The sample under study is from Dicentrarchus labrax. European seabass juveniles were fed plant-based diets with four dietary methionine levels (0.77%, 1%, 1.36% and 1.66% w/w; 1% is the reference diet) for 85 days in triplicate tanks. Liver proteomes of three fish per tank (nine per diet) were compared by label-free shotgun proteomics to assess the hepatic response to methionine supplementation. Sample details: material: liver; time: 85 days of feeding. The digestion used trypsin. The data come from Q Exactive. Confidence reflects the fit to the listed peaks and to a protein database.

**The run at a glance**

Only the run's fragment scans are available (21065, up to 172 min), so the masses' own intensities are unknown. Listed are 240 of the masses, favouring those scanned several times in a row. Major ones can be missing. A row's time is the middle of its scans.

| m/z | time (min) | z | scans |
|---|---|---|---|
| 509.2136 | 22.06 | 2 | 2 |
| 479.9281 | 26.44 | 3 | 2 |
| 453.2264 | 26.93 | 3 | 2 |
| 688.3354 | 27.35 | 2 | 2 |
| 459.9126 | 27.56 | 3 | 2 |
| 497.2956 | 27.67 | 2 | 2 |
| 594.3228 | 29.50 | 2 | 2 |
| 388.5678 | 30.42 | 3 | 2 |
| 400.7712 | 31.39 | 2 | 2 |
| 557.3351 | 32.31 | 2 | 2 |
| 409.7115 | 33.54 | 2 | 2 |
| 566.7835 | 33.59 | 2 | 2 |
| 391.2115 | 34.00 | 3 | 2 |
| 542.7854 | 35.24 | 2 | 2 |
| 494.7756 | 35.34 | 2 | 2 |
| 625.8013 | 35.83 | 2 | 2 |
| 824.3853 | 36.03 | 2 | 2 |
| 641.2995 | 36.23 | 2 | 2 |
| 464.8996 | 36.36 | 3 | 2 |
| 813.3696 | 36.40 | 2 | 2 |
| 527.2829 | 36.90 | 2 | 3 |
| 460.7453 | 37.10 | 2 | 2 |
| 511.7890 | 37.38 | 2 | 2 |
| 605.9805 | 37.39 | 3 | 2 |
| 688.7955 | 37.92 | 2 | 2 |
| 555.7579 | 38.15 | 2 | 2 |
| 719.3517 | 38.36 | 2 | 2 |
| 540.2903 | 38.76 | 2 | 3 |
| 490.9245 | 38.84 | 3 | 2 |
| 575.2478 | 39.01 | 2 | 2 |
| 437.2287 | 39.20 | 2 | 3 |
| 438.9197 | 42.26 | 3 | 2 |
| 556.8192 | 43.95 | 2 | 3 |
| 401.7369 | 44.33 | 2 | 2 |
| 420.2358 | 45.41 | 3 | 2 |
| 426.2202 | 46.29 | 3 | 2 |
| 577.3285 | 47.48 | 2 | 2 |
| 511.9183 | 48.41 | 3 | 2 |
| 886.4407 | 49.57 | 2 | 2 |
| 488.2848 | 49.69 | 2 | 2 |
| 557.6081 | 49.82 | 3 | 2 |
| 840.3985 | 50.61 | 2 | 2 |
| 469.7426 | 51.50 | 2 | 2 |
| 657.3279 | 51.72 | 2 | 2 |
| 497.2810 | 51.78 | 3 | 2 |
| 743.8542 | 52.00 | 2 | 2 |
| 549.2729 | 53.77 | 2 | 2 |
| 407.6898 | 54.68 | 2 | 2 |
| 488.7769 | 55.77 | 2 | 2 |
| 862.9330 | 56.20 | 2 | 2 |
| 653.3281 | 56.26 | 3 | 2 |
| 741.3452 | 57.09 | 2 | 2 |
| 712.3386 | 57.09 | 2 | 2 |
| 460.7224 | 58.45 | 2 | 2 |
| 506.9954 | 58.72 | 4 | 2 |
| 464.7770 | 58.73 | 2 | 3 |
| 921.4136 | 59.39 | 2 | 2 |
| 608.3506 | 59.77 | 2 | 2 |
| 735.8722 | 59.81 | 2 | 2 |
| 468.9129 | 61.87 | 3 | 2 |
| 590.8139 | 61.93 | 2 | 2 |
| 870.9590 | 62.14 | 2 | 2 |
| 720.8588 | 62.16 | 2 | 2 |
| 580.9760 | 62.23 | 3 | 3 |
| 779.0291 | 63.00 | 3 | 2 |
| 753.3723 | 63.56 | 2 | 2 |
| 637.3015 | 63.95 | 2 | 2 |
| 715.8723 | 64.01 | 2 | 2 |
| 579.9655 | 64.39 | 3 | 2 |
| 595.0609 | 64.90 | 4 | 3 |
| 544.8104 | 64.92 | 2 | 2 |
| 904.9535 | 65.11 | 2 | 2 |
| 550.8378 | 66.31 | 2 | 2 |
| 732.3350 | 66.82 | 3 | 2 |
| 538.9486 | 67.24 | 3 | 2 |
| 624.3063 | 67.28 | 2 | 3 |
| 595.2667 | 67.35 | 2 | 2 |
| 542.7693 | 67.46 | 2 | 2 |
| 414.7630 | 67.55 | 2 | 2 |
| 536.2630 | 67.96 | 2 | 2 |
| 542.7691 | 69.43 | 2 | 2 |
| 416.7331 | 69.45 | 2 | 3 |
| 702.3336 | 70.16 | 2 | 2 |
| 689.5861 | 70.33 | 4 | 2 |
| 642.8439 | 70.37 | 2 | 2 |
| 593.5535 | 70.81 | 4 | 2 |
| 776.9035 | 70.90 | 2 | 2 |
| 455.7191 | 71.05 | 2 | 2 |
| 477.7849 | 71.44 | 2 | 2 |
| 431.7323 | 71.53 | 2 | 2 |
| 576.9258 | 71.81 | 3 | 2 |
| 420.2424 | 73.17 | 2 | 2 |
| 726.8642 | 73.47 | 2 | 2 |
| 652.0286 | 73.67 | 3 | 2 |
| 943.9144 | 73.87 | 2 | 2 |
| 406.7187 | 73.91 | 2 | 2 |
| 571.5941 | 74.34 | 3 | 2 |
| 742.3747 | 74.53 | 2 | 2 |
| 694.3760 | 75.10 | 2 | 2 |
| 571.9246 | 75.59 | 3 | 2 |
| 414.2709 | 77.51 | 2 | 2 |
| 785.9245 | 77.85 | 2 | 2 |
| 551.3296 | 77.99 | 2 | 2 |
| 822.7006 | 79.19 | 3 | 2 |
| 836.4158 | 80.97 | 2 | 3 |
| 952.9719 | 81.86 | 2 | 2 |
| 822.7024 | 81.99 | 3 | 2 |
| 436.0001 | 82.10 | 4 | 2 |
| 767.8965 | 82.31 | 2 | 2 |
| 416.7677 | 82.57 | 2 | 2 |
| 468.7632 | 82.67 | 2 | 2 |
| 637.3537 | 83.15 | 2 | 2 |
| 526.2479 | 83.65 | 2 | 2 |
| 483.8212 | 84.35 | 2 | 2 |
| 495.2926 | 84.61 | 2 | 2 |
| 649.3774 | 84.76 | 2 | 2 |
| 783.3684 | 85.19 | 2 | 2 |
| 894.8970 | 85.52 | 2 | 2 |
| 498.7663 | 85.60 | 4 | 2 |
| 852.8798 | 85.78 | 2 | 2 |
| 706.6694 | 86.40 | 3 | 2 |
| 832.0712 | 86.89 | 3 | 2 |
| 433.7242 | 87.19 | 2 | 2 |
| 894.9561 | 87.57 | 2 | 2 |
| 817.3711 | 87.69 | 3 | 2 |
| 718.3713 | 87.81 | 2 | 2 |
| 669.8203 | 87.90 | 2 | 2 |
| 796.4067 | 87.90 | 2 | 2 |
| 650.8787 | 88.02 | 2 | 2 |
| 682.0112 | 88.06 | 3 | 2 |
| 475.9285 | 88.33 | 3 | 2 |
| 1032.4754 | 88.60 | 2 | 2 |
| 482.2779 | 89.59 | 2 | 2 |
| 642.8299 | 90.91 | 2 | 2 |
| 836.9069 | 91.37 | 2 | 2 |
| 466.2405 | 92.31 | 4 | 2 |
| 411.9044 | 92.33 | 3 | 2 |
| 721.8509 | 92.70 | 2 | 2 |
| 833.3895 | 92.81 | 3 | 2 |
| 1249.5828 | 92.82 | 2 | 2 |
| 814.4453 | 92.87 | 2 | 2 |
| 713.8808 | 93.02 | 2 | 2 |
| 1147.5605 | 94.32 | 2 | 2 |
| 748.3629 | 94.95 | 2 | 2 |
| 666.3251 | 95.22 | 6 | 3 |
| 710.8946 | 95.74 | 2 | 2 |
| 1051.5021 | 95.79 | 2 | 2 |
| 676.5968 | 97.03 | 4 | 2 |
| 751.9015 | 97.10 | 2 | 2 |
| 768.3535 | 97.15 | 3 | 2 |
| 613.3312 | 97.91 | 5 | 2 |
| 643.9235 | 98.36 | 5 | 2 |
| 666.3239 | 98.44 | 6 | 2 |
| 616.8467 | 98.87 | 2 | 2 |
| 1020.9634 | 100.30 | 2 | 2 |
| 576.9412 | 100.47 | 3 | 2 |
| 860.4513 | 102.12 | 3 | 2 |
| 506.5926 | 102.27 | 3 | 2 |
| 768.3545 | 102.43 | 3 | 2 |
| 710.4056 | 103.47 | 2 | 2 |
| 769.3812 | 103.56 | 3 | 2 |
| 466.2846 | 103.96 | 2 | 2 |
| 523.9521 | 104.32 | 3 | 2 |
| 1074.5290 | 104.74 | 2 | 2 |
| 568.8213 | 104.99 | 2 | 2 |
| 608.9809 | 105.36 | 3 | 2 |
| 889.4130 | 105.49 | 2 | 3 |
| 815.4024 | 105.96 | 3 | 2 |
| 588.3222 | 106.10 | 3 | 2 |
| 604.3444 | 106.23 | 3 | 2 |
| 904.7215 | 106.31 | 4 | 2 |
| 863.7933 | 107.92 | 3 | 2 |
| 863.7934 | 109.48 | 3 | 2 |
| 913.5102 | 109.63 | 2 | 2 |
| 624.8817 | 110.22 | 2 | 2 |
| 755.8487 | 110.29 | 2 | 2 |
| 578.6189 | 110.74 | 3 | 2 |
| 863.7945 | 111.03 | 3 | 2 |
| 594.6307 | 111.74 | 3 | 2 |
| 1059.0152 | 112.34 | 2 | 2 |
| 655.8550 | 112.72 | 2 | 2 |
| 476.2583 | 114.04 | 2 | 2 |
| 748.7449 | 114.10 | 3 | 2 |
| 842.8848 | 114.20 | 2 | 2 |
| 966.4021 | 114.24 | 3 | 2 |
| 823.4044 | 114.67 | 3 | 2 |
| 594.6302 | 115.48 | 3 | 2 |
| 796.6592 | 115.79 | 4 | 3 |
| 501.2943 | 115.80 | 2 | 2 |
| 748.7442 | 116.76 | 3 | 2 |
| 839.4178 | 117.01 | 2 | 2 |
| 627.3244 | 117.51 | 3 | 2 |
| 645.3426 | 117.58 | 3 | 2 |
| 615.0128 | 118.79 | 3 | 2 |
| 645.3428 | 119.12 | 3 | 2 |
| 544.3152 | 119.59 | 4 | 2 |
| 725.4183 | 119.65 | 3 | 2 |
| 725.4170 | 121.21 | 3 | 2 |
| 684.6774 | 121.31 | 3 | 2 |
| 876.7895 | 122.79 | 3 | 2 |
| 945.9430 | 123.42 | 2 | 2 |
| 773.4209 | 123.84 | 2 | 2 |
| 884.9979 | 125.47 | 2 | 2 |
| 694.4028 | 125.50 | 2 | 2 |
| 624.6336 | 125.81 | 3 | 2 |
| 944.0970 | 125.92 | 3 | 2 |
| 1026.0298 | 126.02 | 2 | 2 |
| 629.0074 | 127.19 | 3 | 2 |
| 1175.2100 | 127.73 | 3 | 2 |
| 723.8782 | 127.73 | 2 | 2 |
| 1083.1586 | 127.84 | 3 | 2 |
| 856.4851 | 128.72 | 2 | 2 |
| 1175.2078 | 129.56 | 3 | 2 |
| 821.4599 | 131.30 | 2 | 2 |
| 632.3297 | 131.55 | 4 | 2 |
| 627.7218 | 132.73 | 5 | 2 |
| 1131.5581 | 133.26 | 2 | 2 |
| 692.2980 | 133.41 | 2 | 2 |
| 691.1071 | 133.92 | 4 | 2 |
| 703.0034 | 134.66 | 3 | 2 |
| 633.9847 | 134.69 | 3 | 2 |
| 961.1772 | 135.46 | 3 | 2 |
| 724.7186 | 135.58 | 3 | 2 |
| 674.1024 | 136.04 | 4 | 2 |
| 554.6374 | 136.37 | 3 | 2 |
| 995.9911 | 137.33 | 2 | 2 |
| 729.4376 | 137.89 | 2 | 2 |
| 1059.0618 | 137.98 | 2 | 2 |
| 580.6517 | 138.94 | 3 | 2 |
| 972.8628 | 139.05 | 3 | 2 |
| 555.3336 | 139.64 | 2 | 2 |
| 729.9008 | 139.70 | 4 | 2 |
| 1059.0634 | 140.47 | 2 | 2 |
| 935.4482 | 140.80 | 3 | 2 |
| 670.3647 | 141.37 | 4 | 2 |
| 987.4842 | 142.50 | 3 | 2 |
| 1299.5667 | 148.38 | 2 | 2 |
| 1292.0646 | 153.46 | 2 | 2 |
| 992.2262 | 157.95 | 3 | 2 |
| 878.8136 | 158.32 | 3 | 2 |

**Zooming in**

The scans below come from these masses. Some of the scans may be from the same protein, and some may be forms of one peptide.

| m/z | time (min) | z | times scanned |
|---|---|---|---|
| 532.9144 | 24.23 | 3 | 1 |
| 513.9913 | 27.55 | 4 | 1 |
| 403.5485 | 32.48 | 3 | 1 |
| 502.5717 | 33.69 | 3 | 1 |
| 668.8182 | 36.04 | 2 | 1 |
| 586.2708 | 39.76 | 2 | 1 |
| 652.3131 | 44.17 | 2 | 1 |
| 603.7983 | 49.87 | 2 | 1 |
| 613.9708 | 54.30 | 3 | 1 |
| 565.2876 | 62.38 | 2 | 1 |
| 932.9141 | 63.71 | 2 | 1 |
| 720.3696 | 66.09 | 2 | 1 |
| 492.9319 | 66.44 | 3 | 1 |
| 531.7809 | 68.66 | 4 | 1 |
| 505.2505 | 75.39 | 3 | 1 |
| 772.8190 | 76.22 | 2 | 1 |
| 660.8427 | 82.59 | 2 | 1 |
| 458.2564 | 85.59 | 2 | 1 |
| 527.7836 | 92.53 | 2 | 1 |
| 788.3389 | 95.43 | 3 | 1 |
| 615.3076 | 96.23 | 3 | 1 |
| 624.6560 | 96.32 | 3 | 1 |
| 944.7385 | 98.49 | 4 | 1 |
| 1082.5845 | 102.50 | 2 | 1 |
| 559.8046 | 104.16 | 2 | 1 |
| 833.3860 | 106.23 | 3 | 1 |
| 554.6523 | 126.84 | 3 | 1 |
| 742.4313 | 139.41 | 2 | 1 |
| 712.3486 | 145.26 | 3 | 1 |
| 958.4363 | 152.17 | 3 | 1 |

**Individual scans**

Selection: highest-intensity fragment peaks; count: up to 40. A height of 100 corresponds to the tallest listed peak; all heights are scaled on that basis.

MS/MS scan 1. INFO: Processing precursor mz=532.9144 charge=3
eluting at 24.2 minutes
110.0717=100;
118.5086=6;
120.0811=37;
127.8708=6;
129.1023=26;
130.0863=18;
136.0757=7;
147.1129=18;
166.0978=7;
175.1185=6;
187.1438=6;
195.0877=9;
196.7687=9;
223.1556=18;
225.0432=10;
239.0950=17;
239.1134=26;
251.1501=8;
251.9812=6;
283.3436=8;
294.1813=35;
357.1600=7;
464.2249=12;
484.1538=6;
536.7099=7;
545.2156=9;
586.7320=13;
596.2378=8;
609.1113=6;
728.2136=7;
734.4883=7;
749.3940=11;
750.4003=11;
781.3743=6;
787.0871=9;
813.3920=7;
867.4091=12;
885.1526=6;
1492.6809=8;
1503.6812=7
Fragment matches:
ion	m/z
y1 +K	147.1129
y2 +F	294.1813
y7	867.4091
b2 +HT	239.1134
b4 +PQ	464.2249
b9²⁺	545.2156
y1-H2O	129.1023
y1-NH3	130.0863
b10-H2O²⁺	586.7320
imm(H)	110.0717
imm(F)	120.0811
First choice: HTPQHEDEDTIFK
Confidence in the match: 0.99

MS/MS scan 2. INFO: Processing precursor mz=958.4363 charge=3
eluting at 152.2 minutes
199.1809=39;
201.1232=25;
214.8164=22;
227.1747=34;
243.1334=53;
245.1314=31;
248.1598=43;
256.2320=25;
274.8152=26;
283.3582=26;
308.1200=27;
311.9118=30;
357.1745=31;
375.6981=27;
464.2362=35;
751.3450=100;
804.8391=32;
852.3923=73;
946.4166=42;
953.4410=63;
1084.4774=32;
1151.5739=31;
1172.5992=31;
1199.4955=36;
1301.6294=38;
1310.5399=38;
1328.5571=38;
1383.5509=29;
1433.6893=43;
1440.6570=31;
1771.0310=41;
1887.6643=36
Fragment matches:
ion	m/z
y2 +TK	248.1598
y4 +SE	464.2362
y7 +GTE	751.3450
y8 +T	852.3923
y9 +T	953.4410
y10 +M	1084.4774
y11 +D	1199.4955
y12 +E	1328.5571
b2 +LI	227.1747
b8	946.4166
b11 +LLE	1301.6294
y12-H2O	1310.5399
a2	199.1809
int. LE	243.1334
int. ML	245.1314
First choice: LIDETQDMLLEMLEDMTTGTESETK
Confidence in the match: 0.99

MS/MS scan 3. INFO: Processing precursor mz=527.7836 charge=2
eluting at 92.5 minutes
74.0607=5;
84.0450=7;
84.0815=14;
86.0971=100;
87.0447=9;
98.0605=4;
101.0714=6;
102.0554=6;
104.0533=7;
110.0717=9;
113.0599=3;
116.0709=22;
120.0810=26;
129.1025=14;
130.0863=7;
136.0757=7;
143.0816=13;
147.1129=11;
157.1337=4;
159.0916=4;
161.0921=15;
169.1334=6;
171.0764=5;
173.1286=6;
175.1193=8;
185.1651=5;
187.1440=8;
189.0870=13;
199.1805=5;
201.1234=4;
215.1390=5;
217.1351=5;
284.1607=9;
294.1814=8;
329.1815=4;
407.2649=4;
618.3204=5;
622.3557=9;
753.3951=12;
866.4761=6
Fragment matches:
ion	m/z
y1 +K	147.1129
y2 +F	294.1814
y3 +L	407.2649
y5 +NT	622.3557
y6 +M	753.3951
y7 +L	866.4761
b2 +ST	189.0870
y1-H2O	129.1025
y1-NH3	130.0863
b2-H2O	171.0764
b3-H2O	284.1607
a2	161.0921
int. TL-CO	187.1440
int. TL	215.1390
int. NTL	329.1815
imm(T)	74.0607
imm(K-NH3)	84.0815
imm(L/I)	86.0971
imm(M)	104.0533
imm(F)	120.0810
First choice: STLMNTLFK
Confidence in the match: 0.99

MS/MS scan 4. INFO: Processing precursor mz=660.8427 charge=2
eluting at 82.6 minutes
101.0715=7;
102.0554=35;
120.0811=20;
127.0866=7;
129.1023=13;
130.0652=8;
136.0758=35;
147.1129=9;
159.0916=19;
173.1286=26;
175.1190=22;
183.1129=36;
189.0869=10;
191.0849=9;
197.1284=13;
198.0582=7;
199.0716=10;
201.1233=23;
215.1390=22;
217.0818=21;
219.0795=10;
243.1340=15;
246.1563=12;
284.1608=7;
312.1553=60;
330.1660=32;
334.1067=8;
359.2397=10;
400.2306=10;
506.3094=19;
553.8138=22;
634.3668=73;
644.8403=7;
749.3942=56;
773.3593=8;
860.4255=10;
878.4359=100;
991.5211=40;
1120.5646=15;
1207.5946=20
Fragment matches:
ion	m/z
y1 +R	175.1190
y2 +A	246.1563
y3 +L	359.2397
y4 +F	506.3094
y6 +GA	634.3668
y7 +D	749.3942
y8 +E	878.4359
y9 +I	991.5211
y10 +E	1120.5646
y11 +S	1207.5946
b2 +IS	201.1233
b3 +E	330.1660
y8-H2O	860.4255
b2-H2O	183.1129
b3-H2O	312.1553
a2	173.1286
int. SE-CO	189.0869
int. SE-H2O	199.0716
int. EI-CO	215.1390
int. SE	217.0818
int. EI	243.1340
imm(E)	102.0554
imm(F)	120.0811
First choice: ISEIEDGAFLAR
Confidence in the match: 0.99

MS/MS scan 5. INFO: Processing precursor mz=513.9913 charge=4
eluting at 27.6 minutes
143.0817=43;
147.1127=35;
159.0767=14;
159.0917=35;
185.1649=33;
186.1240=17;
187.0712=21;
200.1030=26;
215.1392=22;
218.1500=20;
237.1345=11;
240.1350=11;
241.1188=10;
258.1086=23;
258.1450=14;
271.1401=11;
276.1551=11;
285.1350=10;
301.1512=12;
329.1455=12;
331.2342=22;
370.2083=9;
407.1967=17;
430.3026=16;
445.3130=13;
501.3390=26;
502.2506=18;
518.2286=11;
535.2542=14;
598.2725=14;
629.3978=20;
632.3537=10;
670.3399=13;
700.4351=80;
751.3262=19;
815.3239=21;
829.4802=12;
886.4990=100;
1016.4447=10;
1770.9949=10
Fragment matches:
ion	m/z
y1 +K	147.1127
y2 +E	276.1551
y3 +M	407.1967
y4 +Q	535.2542
y6 +SE	751.3262
y8 +HQ	1016.4447
b2 +KE	258.1450
y4-NH3	518.2286
b2-H2O	240.1350
b2-NH3	241.1188
b5-NH3	598.2725
int. HVHQ	502.2506
imm(W)	159.0917
First choice: KELEDWHVHQSEQMEK
Confidence in the match: 0.90
Probable second peptide in the scan: AAGEAQAVLAK/2 at m/z 514.79, with b2 143.0817, b3 200.1030, y2 218.1500, b4 329.1455, y3 331.2342, y4 430.3026, y5 501.3390, y6 629.3978, y7 700.4351, y8 829.4802, y9 886.4990

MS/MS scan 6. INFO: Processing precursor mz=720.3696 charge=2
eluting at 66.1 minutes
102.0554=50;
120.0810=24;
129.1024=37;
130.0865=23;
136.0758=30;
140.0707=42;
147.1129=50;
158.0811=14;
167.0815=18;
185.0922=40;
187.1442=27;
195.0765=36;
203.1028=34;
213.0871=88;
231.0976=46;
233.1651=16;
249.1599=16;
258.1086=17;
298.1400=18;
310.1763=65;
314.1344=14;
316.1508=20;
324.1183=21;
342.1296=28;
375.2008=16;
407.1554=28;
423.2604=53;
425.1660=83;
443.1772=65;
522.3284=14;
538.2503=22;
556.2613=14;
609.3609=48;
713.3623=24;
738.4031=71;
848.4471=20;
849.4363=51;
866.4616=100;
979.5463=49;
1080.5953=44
Fragment matches:
ion	m/z
y1 +K	147.1129
y2 +Y	310.1763
y3 +L	423.2604
y4 +V	522.3284
y5 +S	609.3609
y6 +E	738.4031
y7 +Q	866.4616
y8 +L	979.5463
y9 +T	1080.5953
b2 +ET	231.0976
y1-H2O	129.1024
y1-NH3	130.0865
y7-H2O	848.4471
y7-NH3	849.4363
b2-H2O	213.0871
b3-H2O	342.1296
b4-H2O	443.1772
b5-H2O	556.2613
a1	102.0554
a2	203.1028
int. QE	258.1086
int. ESV-H2O	298.1400
int. ESV	316.1508
imm(Y)	136.0758
First choice: ETETLQESVLYK
Confidence in the match: 0.99

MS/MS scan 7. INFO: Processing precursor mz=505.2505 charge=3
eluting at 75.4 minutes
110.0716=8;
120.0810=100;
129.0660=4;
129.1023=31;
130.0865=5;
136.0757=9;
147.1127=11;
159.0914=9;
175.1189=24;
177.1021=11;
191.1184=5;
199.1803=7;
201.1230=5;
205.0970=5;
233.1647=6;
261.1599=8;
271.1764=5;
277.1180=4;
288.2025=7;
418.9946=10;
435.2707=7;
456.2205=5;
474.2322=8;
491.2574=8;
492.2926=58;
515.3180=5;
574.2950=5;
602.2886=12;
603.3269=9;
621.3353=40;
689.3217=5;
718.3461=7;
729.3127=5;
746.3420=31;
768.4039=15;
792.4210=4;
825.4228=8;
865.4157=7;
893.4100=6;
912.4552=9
Fragment matches:
ion	m/z
y1 +K	147.1127
y1-H2O	129.1023
y1-NH3	130.0865
imm(F)	120.0810
First choice: KIGM[+15.9949]PFLEC[+57.0215]STSK
Confidence in the match: 0.60
Close rivals: QSKSADAGFAVFER picked at isotope +1 - 0.10

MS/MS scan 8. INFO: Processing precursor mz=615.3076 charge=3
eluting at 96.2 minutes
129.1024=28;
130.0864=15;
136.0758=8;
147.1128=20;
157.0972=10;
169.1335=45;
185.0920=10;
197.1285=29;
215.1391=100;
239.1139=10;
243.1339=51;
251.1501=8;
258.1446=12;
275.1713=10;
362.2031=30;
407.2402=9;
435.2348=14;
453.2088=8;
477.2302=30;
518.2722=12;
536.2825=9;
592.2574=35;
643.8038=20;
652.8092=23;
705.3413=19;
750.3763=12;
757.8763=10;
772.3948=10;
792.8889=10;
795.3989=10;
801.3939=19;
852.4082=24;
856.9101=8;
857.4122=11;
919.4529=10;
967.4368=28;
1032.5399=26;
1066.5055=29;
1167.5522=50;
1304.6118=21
Fragment matches:
ion	m/z
y1 +K	147.1128
y2 +Q	275.1713
y3 +S	362.2031
y4 +D	477.2302
y5 +D	592.2574
y6 +L	705.3413
y7 +F	852.4082
y8 +D	967.4368
y9 +V	1066.5055
y10 +T	1167.5522
y11 +H	1304.6118
y11²⁺	652.8092
y13²⁺ +PL	757.8763
y14²⁺ +S	801.3939
b2 +IE	243.1339
y1-H2O	129.1024
y1-NH3	130.0864
y2-NH3	258.1446
y11-H2O²⁺	643.8038
y15-H2O²⁺	856.9101
a2	215.1391
int. SP-CO	157.0972
int. SP	185.0920
int. HT	239.1139
int. LH	251.1501
int. SPLH	435.2348
int. HTVD	453.2088
y15-H2O²⁺ isotope	857.4122
First choice: IESPLHTVDFLDDSQK
Confidence in the match: 0.99

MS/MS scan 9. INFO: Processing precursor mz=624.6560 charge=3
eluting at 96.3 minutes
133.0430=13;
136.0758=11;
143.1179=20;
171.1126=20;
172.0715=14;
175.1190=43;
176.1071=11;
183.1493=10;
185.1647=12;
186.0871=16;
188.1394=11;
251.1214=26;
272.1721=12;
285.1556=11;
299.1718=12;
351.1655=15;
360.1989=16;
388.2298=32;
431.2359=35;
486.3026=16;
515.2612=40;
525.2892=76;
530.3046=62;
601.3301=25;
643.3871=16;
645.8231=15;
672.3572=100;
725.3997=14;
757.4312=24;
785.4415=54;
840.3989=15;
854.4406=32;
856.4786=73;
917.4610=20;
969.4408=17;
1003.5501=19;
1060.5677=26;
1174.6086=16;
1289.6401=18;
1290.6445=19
Fragment matches:
ion	m/z
y1 +R	175.1190
y3 +NV	388.2298
y4 +H	525.2892
y5 +F	672.3572
y6 +L	785.4415
y7 +A	856.4786
y8 +F	1003.5501
y9 +G	1060.5677
y10 +N	1174.6086
y11 +D	1289.6401
b2 +LG	171.1126
b3 +Q	299.1718
a2	143.1179
int. NG	172.0715
int. GQ	186.0871
int. NGL	285.1556
y11 isotope	1290.6445
First choice: LGQNGLDNGFALFHNVR
Confidence in the match: 0.99

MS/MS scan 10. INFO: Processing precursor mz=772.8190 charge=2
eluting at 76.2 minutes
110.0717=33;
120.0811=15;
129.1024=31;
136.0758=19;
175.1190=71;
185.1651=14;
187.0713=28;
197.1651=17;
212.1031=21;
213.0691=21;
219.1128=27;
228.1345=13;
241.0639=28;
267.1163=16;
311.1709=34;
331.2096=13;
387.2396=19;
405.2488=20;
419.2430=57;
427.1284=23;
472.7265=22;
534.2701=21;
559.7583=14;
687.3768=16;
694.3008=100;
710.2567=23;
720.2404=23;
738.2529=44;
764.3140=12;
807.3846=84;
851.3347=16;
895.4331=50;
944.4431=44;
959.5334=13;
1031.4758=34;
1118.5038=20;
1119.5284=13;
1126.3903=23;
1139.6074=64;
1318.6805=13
Fragment matches:
ion	m/z
y1 +R	175.1190
y3 +MI	419.2430
y4 +D	534.2701
y5 +C[+57.0215]	694.3008
y6 +I	807.3846
y7 +H	944.4431
y7²⁺	472.7265
y8 +S	1031.4758
y9 +S	1118.5038
y9²⁺	559.7583
b2 +C[+39.9949]P	241.0639
b4 +GE	427.1284
b7 +SSH	738.2529
b8 +I	851.3347
b10 +C[+57.0215]D	1126.3903
b7-H2O	720.2404
a2	213.0691
a7	710.2567
int. GE	187.0713
imm(H)	110.0717
First choice: C[+39.9949]PGESSHIC[+57.0215]DMIR
Confidence in the match: 0.75

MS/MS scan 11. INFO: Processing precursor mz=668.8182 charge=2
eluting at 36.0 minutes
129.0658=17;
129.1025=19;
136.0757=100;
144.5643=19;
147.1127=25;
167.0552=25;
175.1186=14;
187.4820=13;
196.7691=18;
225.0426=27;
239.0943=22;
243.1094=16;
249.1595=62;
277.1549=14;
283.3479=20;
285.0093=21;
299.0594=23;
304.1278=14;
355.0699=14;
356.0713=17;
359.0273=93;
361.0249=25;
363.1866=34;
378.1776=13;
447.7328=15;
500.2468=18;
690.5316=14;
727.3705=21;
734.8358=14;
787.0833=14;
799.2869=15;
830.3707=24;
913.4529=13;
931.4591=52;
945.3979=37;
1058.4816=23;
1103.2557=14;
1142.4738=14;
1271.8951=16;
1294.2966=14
Fragment matches:
ion	m/z
y1 +K	147.1127
y3 +SE	363.1866
y4 +H	500.2468
y6 +NL	727.3705
y8 +GF	931.4591
b2 +GA	129.0658
b4 +GG	243.1094
y1-H2O	129.1025
y8-H2O	913.4529
imm(Y)	136.0757
First choice: GAGGYGFNLHSEK
Confidence in the match: 0.99

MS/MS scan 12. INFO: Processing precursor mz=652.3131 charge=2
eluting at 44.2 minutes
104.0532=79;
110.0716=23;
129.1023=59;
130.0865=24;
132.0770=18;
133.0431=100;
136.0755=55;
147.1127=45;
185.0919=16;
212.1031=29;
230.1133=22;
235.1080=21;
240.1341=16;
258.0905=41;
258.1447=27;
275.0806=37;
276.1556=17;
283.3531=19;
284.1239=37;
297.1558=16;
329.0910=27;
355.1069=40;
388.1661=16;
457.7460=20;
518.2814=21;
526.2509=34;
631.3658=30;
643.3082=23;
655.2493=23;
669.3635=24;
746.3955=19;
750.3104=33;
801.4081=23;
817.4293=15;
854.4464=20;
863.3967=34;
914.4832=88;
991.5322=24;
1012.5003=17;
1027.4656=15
Fragment matches:
ion	m/z
y1 +K	147.1127
y2 +E	276.1556
y4 +EI	518.2814
y5 +I	631.3658
y6 +D	746.3955
y7 +A	817.4293
y8 +P	914.4832
y8²⁺	457.7460
b2 +QT	230.1133
y1-H2O	129.1023
y1-NH3	130.0865
y2-H2O	258.1447
b2-H2O	212.1031
b6-H2O	655.2493
precursor-H2O²⁺	643.3082
int. PAD	284.1239
int. PADIE	526.2509
imm(C(cam))	133.0431
First choice: QTC[+57.0215]PADIEIEK
Confidence in the match: 0.99

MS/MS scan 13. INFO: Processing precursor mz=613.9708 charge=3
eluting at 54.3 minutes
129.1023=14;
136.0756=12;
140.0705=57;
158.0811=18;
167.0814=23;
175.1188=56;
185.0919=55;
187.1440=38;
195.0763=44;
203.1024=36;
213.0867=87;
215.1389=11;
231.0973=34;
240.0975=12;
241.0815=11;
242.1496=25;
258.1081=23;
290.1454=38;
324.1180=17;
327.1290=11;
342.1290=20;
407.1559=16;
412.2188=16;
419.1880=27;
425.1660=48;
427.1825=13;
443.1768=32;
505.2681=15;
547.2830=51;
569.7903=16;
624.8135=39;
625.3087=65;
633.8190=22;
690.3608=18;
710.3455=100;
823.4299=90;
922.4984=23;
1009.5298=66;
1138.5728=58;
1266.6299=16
Compared with scan 6, the neutral mass is about 400.17 Da heavier. Recurring here: scan 6's b2. Moved by the same mass: that scan's y1 to 547.2830 (y4 here), y2 to 710.3455 (y5 here), y3 to 823.4299 (y6 here), y4 to 922.4984 (y7 here), y5 to 1009.5298 (y8 here).
Fragment matches:
ion	m/z
y1 +R	175.1188
y2 +D	290.1454
y3 +E	419.1880
y4 +K	547.2830
y5 +Y	710.3455
y6 +L	823.4299
y6²⁺	412.2188
y7 +V	922.4984
y8 +S	1009.5298
y8²⁺	505.2681
y9 +E	1138.5728
y9²⁺	569.7903
y10 +Q	1266.6299
y10²⁺	633.8190
y11²⁺ +L	690.3608
b2 +ET	231.0973
y10-H2O²⁺	624.8135
y10-NH3²⁺	625.3087
b2-H2O	213.0867
b3-H2O	342.1290
b4-H2O	443.1768
a2	203.1024
int. TL-CO	187.1440
int. TL	215.1389
int. QE-H2O	240.0975
int. LQ	242.1496
int. QE	258.1081
imm(Y)	136.0756
First choice: ETETLQESVLYKEDR
Confidence in the match: 0.99

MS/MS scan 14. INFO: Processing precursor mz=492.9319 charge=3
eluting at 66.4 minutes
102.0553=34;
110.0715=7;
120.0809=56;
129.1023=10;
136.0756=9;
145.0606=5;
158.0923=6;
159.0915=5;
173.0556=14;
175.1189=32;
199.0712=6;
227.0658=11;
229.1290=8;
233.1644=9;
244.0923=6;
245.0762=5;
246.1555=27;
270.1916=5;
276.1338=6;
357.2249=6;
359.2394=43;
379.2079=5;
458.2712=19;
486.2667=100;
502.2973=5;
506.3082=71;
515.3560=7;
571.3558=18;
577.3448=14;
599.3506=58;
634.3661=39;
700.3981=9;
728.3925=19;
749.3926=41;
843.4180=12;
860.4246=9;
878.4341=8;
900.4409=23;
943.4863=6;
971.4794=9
Compared with scan 4, the neutral mass is about 156.10 Da heavier. The peaks in common include that scan's y1, y2, y3, y4, y6, y7 and y8. Shifted by that mass: that scan's b2 to 357.2249 (b3 here), b3 to 486.2667 (b4 here).
Fragment matches:
ion	m/z
y1 +R	175.1189
y2 +A	246.1555
y3 +L	359.2394
y4 +F	506.3082
y5 +A	577.3448
y6 +G	634.3661
y7 +D	749.3926
y8 +E	878.4341
b2 +RI	270.1916
b3 +S	357.2249
b4 +E	486.2667
b5 +I	599.3506
b6 +E	728.3925
b7 +D	843.4180
b8 +G	900.4409
b9 +A	971.4794
y1-NH3	158.0923
y2-NH3	229.1290
y8-H2O	860.4246
a4	458.2712
a5	571.3558
a6	700.3981
a9	943.4863
int. DG-CO	145.0606
int. DG	173.0556
int. ED-H2O	227.0658
int. DGA	244.0923
int. ED	245.0762
int. GAF	276.1338
imm(E)	102.0553
imm(F)	120.0809
First choice: RISEIEDGAFLAR
Confidence in the match: 0.99

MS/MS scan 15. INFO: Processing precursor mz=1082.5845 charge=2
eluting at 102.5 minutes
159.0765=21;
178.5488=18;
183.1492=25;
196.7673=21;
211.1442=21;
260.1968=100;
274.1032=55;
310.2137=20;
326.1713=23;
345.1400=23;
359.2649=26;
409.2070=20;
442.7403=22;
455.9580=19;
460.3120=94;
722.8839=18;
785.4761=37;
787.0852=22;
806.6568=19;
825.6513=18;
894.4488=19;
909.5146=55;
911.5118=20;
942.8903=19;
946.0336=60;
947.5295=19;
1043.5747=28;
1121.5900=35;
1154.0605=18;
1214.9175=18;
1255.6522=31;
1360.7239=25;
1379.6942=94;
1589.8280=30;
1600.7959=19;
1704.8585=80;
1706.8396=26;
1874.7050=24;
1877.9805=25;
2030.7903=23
Fragment matches:
ion	m/z
y2 +LK	260.1968
y3 +V	359.2649
y4 +T	460.3120
y7 +PLD	785.4761
y10 +SGN	1043.5747
y12 +PD	1255.6522
y18²⁺	946.0336
b2 +SA	159.0765
b3 +D	274.1032
b4 +A	345.1400
b9	909.5146
b11 +PD	1121.5900
b14 +SGN	1379.6942
b16 +PL	1589.8280
b17 +D	1704.8585
b18-H2O²⁺	894.4488
int. PL-CO	183.1492
int. PL	211.1442
int. PLV	310.2137
int. PLD	326.1713
First choice: SADAPLVVRPDSGNPLDTVLK
Confidence in the match: 0.99

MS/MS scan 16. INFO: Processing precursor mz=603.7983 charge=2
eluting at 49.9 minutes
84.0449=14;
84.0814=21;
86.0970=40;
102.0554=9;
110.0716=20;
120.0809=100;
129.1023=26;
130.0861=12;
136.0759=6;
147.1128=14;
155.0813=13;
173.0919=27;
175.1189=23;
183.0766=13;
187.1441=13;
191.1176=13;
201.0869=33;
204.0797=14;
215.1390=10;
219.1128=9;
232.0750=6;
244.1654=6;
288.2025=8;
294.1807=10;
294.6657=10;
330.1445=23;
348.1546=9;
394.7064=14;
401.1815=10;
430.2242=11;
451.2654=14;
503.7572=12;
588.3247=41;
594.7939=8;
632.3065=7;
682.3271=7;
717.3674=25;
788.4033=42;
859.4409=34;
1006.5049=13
Fragment matches:
ion	m/z
y1 +R	175.1189
y2 +L	288.2025
y3 +Y	451.2654
y4 +H	588.3247
y5 +E	717.3674
y6 +A	788.4033
y6²⁺	394.7064
y7 +A	859.4409
y7²⁺	430.2242
y8 +F	1006.5049
y8²⁺	503.7572
b2 +EA	201.0869
b3 +F	348.1546
b2-H2O	183.0766
b3-H2O	330.1445
b4-H2O	401.1815
a1	102.0554
a2	173.0919
precursor-H2O²⁺	594.7939
int. AF-CO	191.1176
int. AF	219.1128
imm(E-H2O)	84.0449
imm(L/I)	86.0970
imm(H)	110.0716
imm(F)	120.0809
imm(Y)	136.0759
First choice: EAFAAEHYLR
Confidence in the match: 0.99

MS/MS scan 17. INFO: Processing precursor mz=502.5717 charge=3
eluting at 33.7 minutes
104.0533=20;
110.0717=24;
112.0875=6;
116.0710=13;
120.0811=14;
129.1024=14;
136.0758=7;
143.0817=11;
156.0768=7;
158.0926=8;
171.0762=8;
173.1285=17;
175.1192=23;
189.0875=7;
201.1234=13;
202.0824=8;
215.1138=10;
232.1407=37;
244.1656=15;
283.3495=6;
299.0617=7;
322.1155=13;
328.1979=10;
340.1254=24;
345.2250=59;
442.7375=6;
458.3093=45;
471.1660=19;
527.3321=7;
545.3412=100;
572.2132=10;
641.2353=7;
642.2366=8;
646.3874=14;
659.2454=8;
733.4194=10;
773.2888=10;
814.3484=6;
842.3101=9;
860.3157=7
Fragment matches:
ion	m/z
y1 +R	175.1192
y2 +G	232.1407
y3 +L	345.2250
y4 +L	458.3093
y5 +S	545.3412
y6 +T	646.3874
y7 +S	733.4194
b3 +SDH	340.1254
b4 +M	471.1660
b5 +T	572.2132
b6 +S	659.2454
b7 +N	773.2888
b8 +S	860.3157
y1-NH3	158.0926
y2-NH3	215.1138
y3-NH3	328.1979
y5-H2O	527.3321
b3-H2O	322.1155
b6-H2O	641.2353
b8-H2O	842.3101
int. TS-H2O	171.0762
int. SL-CO	173.1285
int. TS	189.0875
int. SL	201.1234
int. SN	202.0824
imm(M)	104.0533
imm(H)	110.0717
imm(R-NH3)	112.0875
First choice: SDHMTSNSTSLLGR
Confidence in the match: 0.99

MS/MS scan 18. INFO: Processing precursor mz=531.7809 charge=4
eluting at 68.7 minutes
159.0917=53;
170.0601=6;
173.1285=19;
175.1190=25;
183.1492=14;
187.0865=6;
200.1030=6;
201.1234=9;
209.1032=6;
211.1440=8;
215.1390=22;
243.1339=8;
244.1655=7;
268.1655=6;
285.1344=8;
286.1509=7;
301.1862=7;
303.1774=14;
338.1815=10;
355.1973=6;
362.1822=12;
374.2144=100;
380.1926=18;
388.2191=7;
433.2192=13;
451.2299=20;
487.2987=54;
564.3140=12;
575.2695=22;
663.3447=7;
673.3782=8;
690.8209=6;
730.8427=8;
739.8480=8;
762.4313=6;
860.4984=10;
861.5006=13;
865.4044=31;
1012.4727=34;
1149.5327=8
Fragment matches:
ion	m/z
y1 +R	175.1190
y2 +Q	303.1774
y3 +A	374.2144
y4 +I	487.2987
y5 +W	673.3782
b2 +EI	243.1339
b3 +H	380.1926
b4 +A	451.2299
b5 +I	564.3140
y2-NH3	286.1509
b3-H2O	362.1822
b4-H2O	433.2192
a2	215.1390
int. PL-CO	183.1492
int. AQ	200.1030
int. HA	209.1032
int. PL	211.1440
int. PLG	268.1655
int. PLGS	355.1973
imm(W)	159.0917
First choice: EIHAIGC[+57.0215]TSKPLGSWIAQR
Confidence in the match: 0.99

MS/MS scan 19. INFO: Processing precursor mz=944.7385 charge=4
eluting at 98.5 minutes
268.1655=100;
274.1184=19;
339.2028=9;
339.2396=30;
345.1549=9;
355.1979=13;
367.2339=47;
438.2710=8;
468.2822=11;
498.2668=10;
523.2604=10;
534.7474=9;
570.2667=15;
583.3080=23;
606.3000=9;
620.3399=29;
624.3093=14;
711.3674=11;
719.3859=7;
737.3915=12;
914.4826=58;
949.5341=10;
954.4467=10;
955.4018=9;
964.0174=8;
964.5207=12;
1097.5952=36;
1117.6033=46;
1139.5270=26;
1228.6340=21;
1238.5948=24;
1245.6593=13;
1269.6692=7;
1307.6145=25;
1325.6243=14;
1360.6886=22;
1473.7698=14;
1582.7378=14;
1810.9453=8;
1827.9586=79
Fragment matches:
ion	m/z
y5	620.3399
y10	1117.6033
y11 +Q	1245.6593
y12 +D	1360.6886
y13 +I	1473.7698
y17	1827.9586
y17²⁺	914.4826
y18²⁺ +V	964.0174
y21²⁺ +PAV	1097.5952
y24²⁺ +SWA	1269.6692
b5	523.2604
b6 +T	624.3093
b7 +I	737.3915
b9 +GC[+57.0215]	954.4467
b10²⁺ +N	534.7474
b11 +A	1139.5270
b11²⁺	570.2667
b12 +V	1238.5948
b13 +S	1325.6243
b15 +WA	1582.7378
y11-NH3	1228.6340
y17-NH3	1810.9453
b6-H2O	606.3000
b7-H2O	719.3859
b13-H2O	1307.6145
int. PAV	268.1655
int. SW	274.1184
int. APAV	339.2028
int. SWA	345.1549
int. PGSL	355.1979
int. PAVV	367.2339
int. PGSLI	468.2822
int. PSGQK	498.2668
int. PGSLID	583.3080
y18²⁺ isotope	964.5207
First choice: ISNAHTIGC[+57.0215]NAVSWAPAVVPGSLIDQPSGQKPNYVK
Confidence in the match: 0.90

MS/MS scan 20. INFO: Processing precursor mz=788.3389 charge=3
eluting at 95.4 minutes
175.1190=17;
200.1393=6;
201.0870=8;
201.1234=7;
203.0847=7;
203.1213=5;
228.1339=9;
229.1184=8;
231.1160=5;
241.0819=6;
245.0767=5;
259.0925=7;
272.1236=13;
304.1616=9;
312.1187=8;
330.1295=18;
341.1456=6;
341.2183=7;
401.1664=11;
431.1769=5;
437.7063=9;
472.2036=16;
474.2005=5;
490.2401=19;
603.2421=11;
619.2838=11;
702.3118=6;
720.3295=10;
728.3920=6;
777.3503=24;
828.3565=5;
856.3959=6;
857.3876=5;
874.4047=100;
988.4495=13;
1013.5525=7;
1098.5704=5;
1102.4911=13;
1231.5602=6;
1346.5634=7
Fragment matches:
ion	m/z
y1 +R	175.1190
y2 +E	304.1616
y3 +W	490.2401
y4 +E	619.2838
y5 +T	720.3295
y6 +G	777.3503
y7 +P	874.4047
y7²⁺	437.7063
y8 +N	988.4495
y9 +N	1102.4911
y11 +DE	1346.5634
b3 +AAE	272.1236
b4 +E	401.1664
b5 +A	472.2036
b6 +M	603.2421
b7 +V	702.3118
y7-H2O	856.3959
int. AE	201.0870
int. DL-CO	201.1234
int. AM	203.0847
int. MV-CO	203.1213
int. DL	229.1184
int. MV	231.1160
int. EE-H2O	241.0819
int. DE	245.0767
int. EE	259.0925
int. AEE-H2O	312.1187
int. AEE	330.1295
int. SDLD	431.1769
int. GTEW	474.2005
First choice: AAEEAMVSDLDENNPGTEWER
Confidence in the match: 0.99

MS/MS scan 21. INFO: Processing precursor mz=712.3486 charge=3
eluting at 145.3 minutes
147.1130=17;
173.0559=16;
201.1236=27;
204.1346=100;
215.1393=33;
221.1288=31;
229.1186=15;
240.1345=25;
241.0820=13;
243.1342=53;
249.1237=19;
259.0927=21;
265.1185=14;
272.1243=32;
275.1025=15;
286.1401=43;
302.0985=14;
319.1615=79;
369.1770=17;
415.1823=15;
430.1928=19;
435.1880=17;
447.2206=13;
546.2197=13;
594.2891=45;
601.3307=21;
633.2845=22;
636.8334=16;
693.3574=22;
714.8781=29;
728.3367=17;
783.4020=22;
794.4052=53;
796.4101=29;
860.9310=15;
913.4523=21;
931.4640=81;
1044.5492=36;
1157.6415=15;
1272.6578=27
Fragment matches:
ion	m/z
y1 +K	147.1130
y2 +G	204.1346
y3 +N[+0.9840]	319.1615
y4 +Q	447.2206
y5 +F	594.2891
y6 +V	693.3574
y7 +T	794.4052
y8 +H	931.4640
y9 +L	1044.5492
y10 +L	1157.6415
y11 +D	1272.6578
y11²⁺	636.8334
y13²⁺ +GV	714.8781
y14²⁺ +Y	796.4101
y15²⁺ +E	860.9310
b2 +GD	173.0559
b3 +L	286.1401
b4 +E	415.1823
y4-NH3	430.1928
y8-H2O	913.4523
int. TV	201.1236
int. LE-CO	215.1393
int. DL	229.1186
int. EE-H2O	241.0820
int. LE	243.1342
int. EE	259.0927
int. GVD	272.1243
int. YGVD	435.1880
First choice: GDLEEYGVDLLHTVFQN[+0.9840]GK
Confidence in the match: 0.99

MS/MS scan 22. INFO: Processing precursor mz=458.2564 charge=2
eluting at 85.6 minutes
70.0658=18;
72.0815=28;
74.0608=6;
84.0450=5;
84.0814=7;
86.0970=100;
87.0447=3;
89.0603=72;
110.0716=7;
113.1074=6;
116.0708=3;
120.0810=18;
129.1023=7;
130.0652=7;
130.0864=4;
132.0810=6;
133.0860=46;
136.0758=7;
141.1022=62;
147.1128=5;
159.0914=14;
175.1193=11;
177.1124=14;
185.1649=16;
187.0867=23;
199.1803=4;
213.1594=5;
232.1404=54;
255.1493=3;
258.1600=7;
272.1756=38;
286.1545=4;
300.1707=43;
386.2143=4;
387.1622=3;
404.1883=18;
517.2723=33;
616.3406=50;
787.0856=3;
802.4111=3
Fragment matches:
ion	m/z
y1 +R	175.1193
y2 +G	232.1404
y5 +EVG	517.2723
y6 +V	616.3406
b2 +LW	300.1707
a2	272.1756
int. WV-CO	258.1600
int. WV	286.1545
imm(V)	72.0815
imm(E-H2O)	84.0450
imm(L/I)	86.0970
imm(W)	159.0914
First choice: LWVEVGGR
Confidence in the match: 0.98

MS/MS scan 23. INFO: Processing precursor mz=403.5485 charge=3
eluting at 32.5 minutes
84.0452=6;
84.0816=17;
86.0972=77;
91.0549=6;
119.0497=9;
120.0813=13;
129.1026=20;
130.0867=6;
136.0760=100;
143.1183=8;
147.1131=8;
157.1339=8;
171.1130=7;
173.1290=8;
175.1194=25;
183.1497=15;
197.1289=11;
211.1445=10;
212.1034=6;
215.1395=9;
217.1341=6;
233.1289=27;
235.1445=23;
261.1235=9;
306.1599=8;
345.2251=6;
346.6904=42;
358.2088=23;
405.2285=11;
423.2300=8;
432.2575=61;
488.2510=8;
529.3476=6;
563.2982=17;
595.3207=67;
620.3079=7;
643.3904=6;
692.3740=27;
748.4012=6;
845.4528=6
Fragment matches:
ion	m/z
y1 +K	147.1131
y3 +PN	358.2088
y6 +FKD	748.4012
y7 +P	845.4528
y7²⁺	423.2300
y1-H2O	129.1026
y1-NH3	130.0867
a2	235.1445
int. PFKD	488.2510
imm(K-NH3)	84.0816
imm(F)	120.0813
imm(Y)	136.0760
First choice: YVTPFKDPNK
Confidence in the match: 0.90

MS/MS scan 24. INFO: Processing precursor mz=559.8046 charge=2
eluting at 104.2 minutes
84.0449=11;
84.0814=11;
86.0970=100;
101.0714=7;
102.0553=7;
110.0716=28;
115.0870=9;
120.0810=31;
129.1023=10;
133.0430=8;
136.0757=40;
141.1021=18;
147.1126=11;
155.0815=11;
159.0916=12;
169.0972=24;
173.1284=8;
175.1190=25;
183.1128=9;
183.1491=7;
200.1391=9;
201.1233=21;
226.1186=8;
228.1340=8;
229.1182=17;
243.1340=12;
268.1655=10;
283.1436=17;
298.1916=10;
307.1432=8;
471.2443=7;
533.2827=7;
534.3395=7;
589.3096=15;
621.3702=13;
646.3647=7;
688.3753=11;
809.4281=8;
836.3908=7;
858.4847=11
Fragment matches:
ion	m/z
y1 +R	175.1190
y4 +WID	589.3096
y5 +V	688.3753
y7 +GL	858.4847
int. PGL	268.1655
imm(L/I)	86.0970
imm(Y)	136.0757
imm(W)	159.0916
First choice: YPGLVWIDR
Confidence in the match: 0.99

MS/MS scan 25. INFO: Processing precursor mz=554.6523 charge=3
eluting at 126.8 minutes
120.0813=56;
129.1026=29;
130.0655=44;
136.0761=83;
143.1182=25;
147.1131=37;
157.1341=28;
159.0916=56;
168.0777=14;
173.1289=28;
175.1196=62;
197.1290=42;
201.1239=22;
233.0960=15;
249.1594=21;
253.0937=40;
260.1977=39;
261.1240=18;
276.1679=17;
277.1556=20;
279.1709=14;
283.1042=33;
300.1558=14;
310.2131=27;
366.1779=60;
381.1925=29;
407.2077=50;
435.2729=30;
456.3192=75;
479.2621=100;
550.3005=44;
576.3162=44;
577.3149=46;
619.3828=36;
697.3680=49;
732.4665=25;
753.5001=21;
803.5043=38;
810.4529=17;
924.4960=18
Fragment matches:
ion	m/z
y1 +K	147.1131
y2 +I	260.1977
y4 +PV	456.3192
y5 +Y	619.3828
y6 +I	732.4665
y7 +A	803.5043
b2 +DH	253.0937
b3 +I	366.1779
b4 +L	479.2621
b5 +P	576.3162
y1-H2O	129.1026
int. PV	197.1290
int. IY-CO	249.1594
int. YP	261.1240
int. IY	277.1556
int. PVI	310.2131
int. PPW	381.1925
imm(Y)	136.0761
imm(W)	159.0916
First choice: DHILPPWAIYPVIK
Confidence in the match: 0.99
Probable second peptide in the scan: QGNLFDFLR/2 at m/z 555.29, with y1 175.1196, y3 435.2729, y4 550.3005, y5 697.3680, y6 810.4529, y7 924.4960

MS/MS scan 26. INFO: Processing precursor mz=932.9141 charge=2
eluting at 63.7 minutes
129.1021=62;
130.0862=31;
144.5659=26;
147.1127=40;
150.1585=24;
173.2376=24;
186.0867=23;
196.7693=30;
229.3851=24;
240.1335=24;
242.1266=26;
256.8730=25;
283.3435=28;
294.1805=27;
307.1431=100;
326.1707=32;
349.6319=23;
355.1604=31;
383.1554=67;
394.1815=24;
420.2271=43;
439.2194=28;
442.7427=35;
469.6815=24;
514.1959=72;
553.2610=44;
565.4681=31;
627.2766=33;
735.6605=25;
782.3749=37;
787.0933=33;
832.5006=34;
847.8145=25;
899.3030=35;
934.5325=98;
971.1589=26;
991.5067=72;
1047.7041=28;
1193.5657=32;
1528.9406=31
Fragment matches:
ion	m/z
y1 +K	147.1127
y3 +YE	439.2194
y4 +N	553.2610
y8	991.5067
y10 +SD	1193.5657
b3 +GGA	186.0867
y1-H2O	129.1021
y1-NH3	130.0862
First choice: GGAQDNESDPIDINYEK
Confidence in the match: 0.90

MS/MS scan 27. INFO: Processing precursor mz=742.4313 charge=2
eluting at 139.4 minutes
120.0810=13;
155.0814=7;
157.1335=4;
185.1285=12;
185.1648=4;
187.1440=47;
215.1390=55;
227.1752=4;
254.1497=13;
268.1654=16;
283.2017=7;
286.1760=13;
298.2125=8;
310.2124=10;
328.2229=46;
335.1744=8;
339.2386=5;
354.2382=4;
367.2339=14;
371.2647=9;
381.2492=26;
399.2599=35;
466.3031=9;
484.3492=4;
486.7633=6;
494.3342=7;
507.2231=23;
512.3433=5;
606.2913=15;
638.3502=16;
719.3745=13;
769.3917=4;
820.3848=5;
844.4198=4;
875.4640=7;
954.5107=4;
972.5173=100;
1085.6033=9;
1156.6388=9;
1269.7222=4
Fragment matches:
ion	m/z
y3 +MGK	335.1744
y5 +GD	507.2231
y6 +V	606.2913
y7 +L	719.3745
y9 +GV	875.4640
y10 +P	972.5173
y10²⁺	486.7633
y11 +L	1085.6033
y12 +A	1156.6388
y13 +L	1269.7222
b2 +TL	215.1390
b3 +L	328.2229
b4 +A	399.2599
b5 +L	512.3433
y10-H2O	954.5107
b3-H2O	310.2124
b4-H2O	381.2492
b5-H2O	494.3342
a2	187.1440
a4	371.2647
a5	484.3492
int. PG	155.0814
int. LA-CO	157.1335
int. LA	185.1285
int. LL	227.1752
int. PGV	254.1497
int. LPG	268.1654
int. LLA	298.2125
int. LPGV	367.2339
int. PGVLV	466.3031
First choice: TLLALPGVLVGDMGK
Confidence in the match: 0.99

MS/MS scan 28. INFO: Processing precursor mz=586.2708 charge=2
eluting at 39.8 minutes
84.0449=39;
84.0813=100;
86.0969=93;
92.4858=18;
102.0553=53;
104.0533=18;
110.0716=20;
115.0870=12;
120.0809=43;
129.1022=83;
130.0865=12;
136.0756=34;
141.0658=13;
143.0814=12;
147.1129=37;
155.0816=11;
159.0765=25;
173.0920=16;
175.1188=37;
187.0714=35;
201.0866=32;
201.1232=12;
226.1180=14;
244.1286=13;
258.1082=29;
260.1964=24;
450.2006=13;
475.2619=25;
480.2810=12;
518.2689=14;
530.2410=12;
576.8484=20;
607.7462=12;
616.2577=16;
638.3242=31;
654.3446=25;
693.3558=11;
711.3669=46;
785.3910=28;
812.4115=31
Fragment matches:
ion	m/z
y1 +R	175.1188
y4 +TAQ	475.2619
y5 +Y	638.3242
y6 +F	785.3910
b2 +AD	187.0714
b3 +A	258.1082
a2	159.0765
imm(E-H2O)	84.0449
imm(E)	102.0553
imm(F)	120.0809
imm(Y)	136.0756
First choice: ADAEFYTAQR
Confidence in the match: 0.99

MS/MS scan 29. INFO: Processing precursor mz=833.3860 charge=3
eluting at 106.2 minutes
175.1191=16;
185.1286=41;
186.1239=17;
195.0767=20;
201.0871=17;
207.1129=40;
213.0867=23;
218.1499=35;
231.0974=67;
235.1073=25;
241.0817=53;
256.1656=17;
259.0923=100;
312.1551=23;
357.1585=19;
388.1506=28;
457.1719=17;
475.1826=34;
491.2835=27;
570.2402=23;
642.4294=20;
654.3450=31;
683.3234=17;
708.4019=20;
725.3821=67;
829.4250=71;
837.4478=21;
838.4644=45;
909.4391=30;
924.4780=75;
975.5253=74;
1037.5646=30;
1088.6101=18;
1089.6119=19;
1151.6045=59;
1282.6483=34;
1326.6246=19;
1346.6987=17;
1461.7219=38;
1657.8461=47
Fragment matches:
ion	m/z
y2 +AK	218.1499
y5 +SSV	491.2835
y6 +Y	654.3450
y7 +A	725.3821
y8 +I	838.4644
y9 +H	975.5253
y10 +I	1088.6101
y12 +EE	1346.6987
y13 +D	1461.7219
y15 +PV	1657.8461
y15²⁺	829.4250
y16²⁺ +C[+57.0215]	909.4391
b2 +EE	259.0923
b2-H2O	241.0817
b3-H2O	388.1506
b4-H2O	475.1826
a2	231.0974
int. IA	185.1286
int. FS-CO	207.1129
int. FS	235.1073
int. PVD	312.1551
int. C[+57.0215]PV	357.1585
int. PVDEE	570.2402
int. PVDEEI	683.3234
y10 isotope	1089.6119
First choice: EEFSSTC[+57.0215]PVDEEIHIAYSSVAK
Confidence in the match: 0.99

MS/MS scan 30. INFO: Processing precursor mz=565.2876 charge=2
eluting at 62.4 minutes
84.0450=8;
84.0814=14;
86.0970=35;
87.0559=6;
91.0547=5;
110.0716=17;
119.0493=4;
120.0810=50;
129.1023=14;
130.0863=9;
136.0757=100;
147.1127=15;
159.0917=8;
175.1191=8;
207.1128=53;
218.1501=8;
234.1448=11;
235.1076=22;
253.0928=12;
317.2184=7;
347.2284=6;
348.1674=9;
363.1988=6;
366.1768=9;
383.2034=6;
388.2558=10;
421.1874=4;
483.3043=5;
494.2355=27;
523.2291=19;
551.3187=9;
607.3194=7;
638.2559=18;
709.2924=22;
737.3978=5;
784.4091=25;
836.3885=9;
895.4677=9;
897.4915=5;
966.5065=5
Fragment matches:
ion	m/z
y1 +K	147.1127
y2 +A	218.1501
y3 +V	317.2184
y4 +A	388.2558
y5 +Y	551.3187
y6 +W	737.3978
y8 +GT	895.4677
y9 +A	966.5065
b2 +YA	235.1076
y1-H2O	129.1023
y1-NH3	130.0863
a2	207.1128
int. WYA	421.1874
imm(K-NH3)	84.0814
imm(Y)	136.0757
imm(W)	159.0917
First choice: YAGTWYAVAK
Confidence in the match: 0.99

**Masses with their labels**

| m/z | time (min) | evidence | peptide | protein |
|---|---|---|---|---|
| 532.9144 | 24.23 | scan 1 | HTPQHEDEDTIFK | irf6 |
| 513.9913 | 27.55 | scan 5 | KELEDWHVHQSEQMEK | a variant or close relative of clta |
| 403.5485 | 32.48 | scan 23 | YVTPFKDPNK | Acyl-coenzyme A oxidase (A0A8C4GXS4) |
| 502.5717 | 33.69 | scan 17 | SDHMTSNSTSLLGR | VAPA |
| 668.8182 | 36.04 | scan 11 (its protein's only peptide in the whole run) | GAGGYGFNLHSEK | nherf1a (rests on one peptide) |
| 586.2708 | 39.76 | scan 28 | ADAEFYTAQR | a variant or close relative of erlin1 |
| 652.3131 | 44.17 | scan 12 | QTC[+57.0215]PADIEIEK | clic2 |
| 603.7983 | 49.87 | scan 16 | EAFAAEHYLR | copb2 |
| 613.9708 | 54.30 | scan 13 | ETETLQESVLYKEDR | ppt1 |
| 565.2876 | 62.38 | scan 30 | YAGTWYAVAK | RETB1 |
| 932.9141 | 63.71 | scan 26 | GGAQDNESDPIDINYEK | Poly [ADP-ribose] polymerase (A0A8C4HHY2) |
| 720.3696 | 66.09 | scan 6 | ETETLQESVLYK | ppt1 |
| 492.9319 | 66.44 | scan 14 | RISEIEDGAFLAR | erlin1 |
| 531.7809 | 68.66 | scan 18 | EIHAIGC[+57.0215]TSKPLGSWIAQR | Acyl-coenzyme A oxidase (A0A8C4GXS4) |
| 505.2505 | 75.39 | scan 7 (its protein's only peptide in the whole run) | KIGM[+15.9949]PFLEC[+57.0215]STSK (uncertain) | s1pr5a, if the peptide is right (rests on one peptide) |
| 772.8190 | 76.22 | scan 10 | C[+39.9949]PGESSHIC[+57.0215]DMIR (uncertain) | ppt1, if the peptide is right |
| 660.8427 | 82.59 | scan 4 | ISEIEDGAFLAR | erlin1 |
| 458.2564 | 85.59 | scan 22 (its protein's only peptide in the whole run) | LWVEVGGR | ptch1 (rests on one peptide) |
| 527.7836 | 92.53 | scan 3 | STLMNTLFK | Septin-type G domain-containing protein (A0A8C4DDS4) |
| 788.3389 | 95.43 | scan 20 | AAEEAMVSDLDENNPGTEWER | clta |
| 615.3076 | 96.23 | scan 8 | IESPLHTVDFLDDSQK | Acyl-coenzyme A oxidase (A0A8C4GXS4) |
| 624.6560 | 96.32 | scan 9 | LGQNGLDNGFALFHNVR | Acyl-coenzyme A oxidase (A0A8C4GXS4) |
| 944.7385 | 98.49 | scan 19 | ISNAHTIGC[+57.0215]NAVSWAPAVVPGSLIDQPSGQKPNYVK | sec13 |
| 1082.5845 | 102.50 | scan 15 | SADAPLVVRPDSGNPLDTVLK | nampt1 |
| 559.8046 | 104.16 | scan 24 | YPGLVWIDR | irf6 |
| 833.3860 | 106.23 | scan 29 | EEFSSTC[+57.0215]PVDEEIHIAYSSVAK | clic1 |
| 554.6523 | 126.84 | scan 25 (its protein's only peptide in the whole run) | DHILPPWAIYPVIK | Diacylglycerol kinase (A0A8C4HH78) (rests on one peptide) |
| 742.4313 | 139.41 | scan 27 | TLLALPGVLVGDMGK | Acyl-coenzyme A oxidase (A0A8C4GXS4) |
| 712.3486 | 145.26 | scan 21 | GDLEEYGVDLLHTVFQN[+0.9840]GK | nampt1 |
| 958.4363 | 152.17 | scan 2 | LIDETQDMLLEMLEDMTTGTESETK | ubr4 |

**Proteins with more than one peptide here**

- Scans 1 and 24: 2 peptides of Interferon regulatory factor 6 (irf6, A0A8C4HYE2). These scans cover residues 23-31 and 46-58 of its 492 residues.
- Scans 4, 14 and 28: 3 peptides of Erlin-1 (erlin1, A0A8C4DJ37) or of its close relatives.
- Scans 5 and 20: 2 peptides of Clathrin light chain (clta, A0A8C4GHV0) or of its close relatives.
- Scans 6 and 13: 2 peptides of Palmitoyl-protein thioesterase 1 (ppt1, A0A8P4GG57). These scans cover residues 265-279 of its 317 residues. Scan 10 may belong here too.
- Scans 8, 9, 18, 23 and 27: 5 peptides of Acyl-coenzyme A oxidase (A0A8C4GXS4). These scans cover residues 295-309, 311-327, 346-355, 459-477 and 539-554 of its 731 residues.
- Scans 15 and 21: 2 peptides of Nicotinamide phosphoribosyltransferase (nampt1, A0A8C4IQ39). These scans cover residues 302-322 and 447-465 of its 491 residues.